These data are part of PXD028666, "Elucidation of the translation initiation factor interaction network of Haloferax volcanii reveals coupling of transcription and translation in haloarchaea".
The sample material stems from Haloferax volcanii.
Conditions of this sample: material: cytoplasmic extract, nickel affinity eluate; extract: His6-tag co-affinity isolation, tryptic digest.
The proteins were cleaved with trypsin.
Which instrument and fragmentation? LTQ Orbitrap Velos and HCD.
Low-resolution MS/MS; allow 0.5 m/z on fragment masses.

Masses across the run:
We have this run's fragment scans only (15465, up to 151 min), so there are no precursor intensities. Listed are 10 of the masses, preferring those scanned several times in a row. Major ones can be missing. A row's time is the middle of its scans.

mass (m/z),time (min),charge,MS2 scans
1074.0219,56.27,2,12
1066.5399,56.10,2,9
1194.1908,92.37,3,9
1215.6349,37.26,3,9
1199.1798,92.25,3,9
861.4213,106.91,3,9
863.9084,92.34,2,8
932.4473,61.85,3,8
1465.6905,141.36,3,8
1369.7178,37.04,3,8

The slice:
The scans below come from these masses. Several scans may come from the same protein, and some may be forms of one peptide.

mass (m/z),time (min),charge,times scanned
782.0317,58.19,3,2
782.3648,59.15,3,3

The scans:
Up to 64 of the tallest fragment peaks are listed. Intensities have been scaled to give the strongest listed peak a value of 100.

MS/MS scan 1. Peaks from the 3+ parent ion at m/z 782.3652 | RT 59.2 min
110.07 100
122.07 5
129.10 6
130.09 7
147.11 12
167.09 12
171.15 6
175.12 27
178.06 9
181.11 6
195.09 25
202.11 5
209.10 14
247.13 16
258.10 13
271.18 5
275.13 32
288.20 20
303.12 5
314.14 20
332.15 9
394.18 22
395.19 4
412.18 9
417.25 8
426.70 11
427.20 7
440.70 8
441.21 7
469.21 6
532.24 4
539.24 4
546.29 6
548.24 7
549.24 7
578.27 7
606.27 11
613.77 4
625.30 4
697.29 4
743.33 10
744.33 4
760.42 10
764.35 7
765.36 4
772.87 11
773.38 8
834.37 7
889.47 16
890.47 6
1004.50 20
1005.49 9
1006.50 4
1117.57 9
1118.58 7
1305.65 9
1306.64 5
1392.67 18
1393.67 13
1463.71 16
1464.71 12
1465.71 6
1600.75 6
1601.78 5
Proposed sequence: none found

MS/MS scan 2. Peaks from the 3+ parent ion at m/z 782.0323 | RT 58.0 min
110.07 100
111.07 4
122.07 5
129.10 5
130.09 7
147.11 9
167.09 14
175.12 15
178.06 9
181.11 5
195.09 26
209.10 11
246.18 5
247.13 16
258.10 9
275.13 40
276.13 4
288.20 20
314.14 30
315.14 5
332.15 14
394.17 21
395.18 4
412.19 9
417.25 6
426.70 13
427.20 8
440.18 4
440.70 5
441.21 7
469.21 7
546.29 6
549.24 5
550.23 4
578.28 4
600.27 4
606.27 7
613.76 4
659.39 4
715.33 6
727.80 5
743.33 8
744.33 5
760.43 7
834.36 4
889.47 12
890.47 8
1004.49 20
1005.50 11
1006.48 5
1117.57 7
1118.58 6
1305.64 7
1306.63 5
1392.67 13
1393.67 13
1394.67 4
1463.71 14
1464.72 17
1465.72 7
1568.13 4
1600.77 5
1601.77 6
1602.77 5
Proposed sequence: not identified

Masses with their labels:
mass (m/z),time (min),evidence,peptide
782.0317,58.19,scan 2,no label
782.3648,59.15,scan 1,no label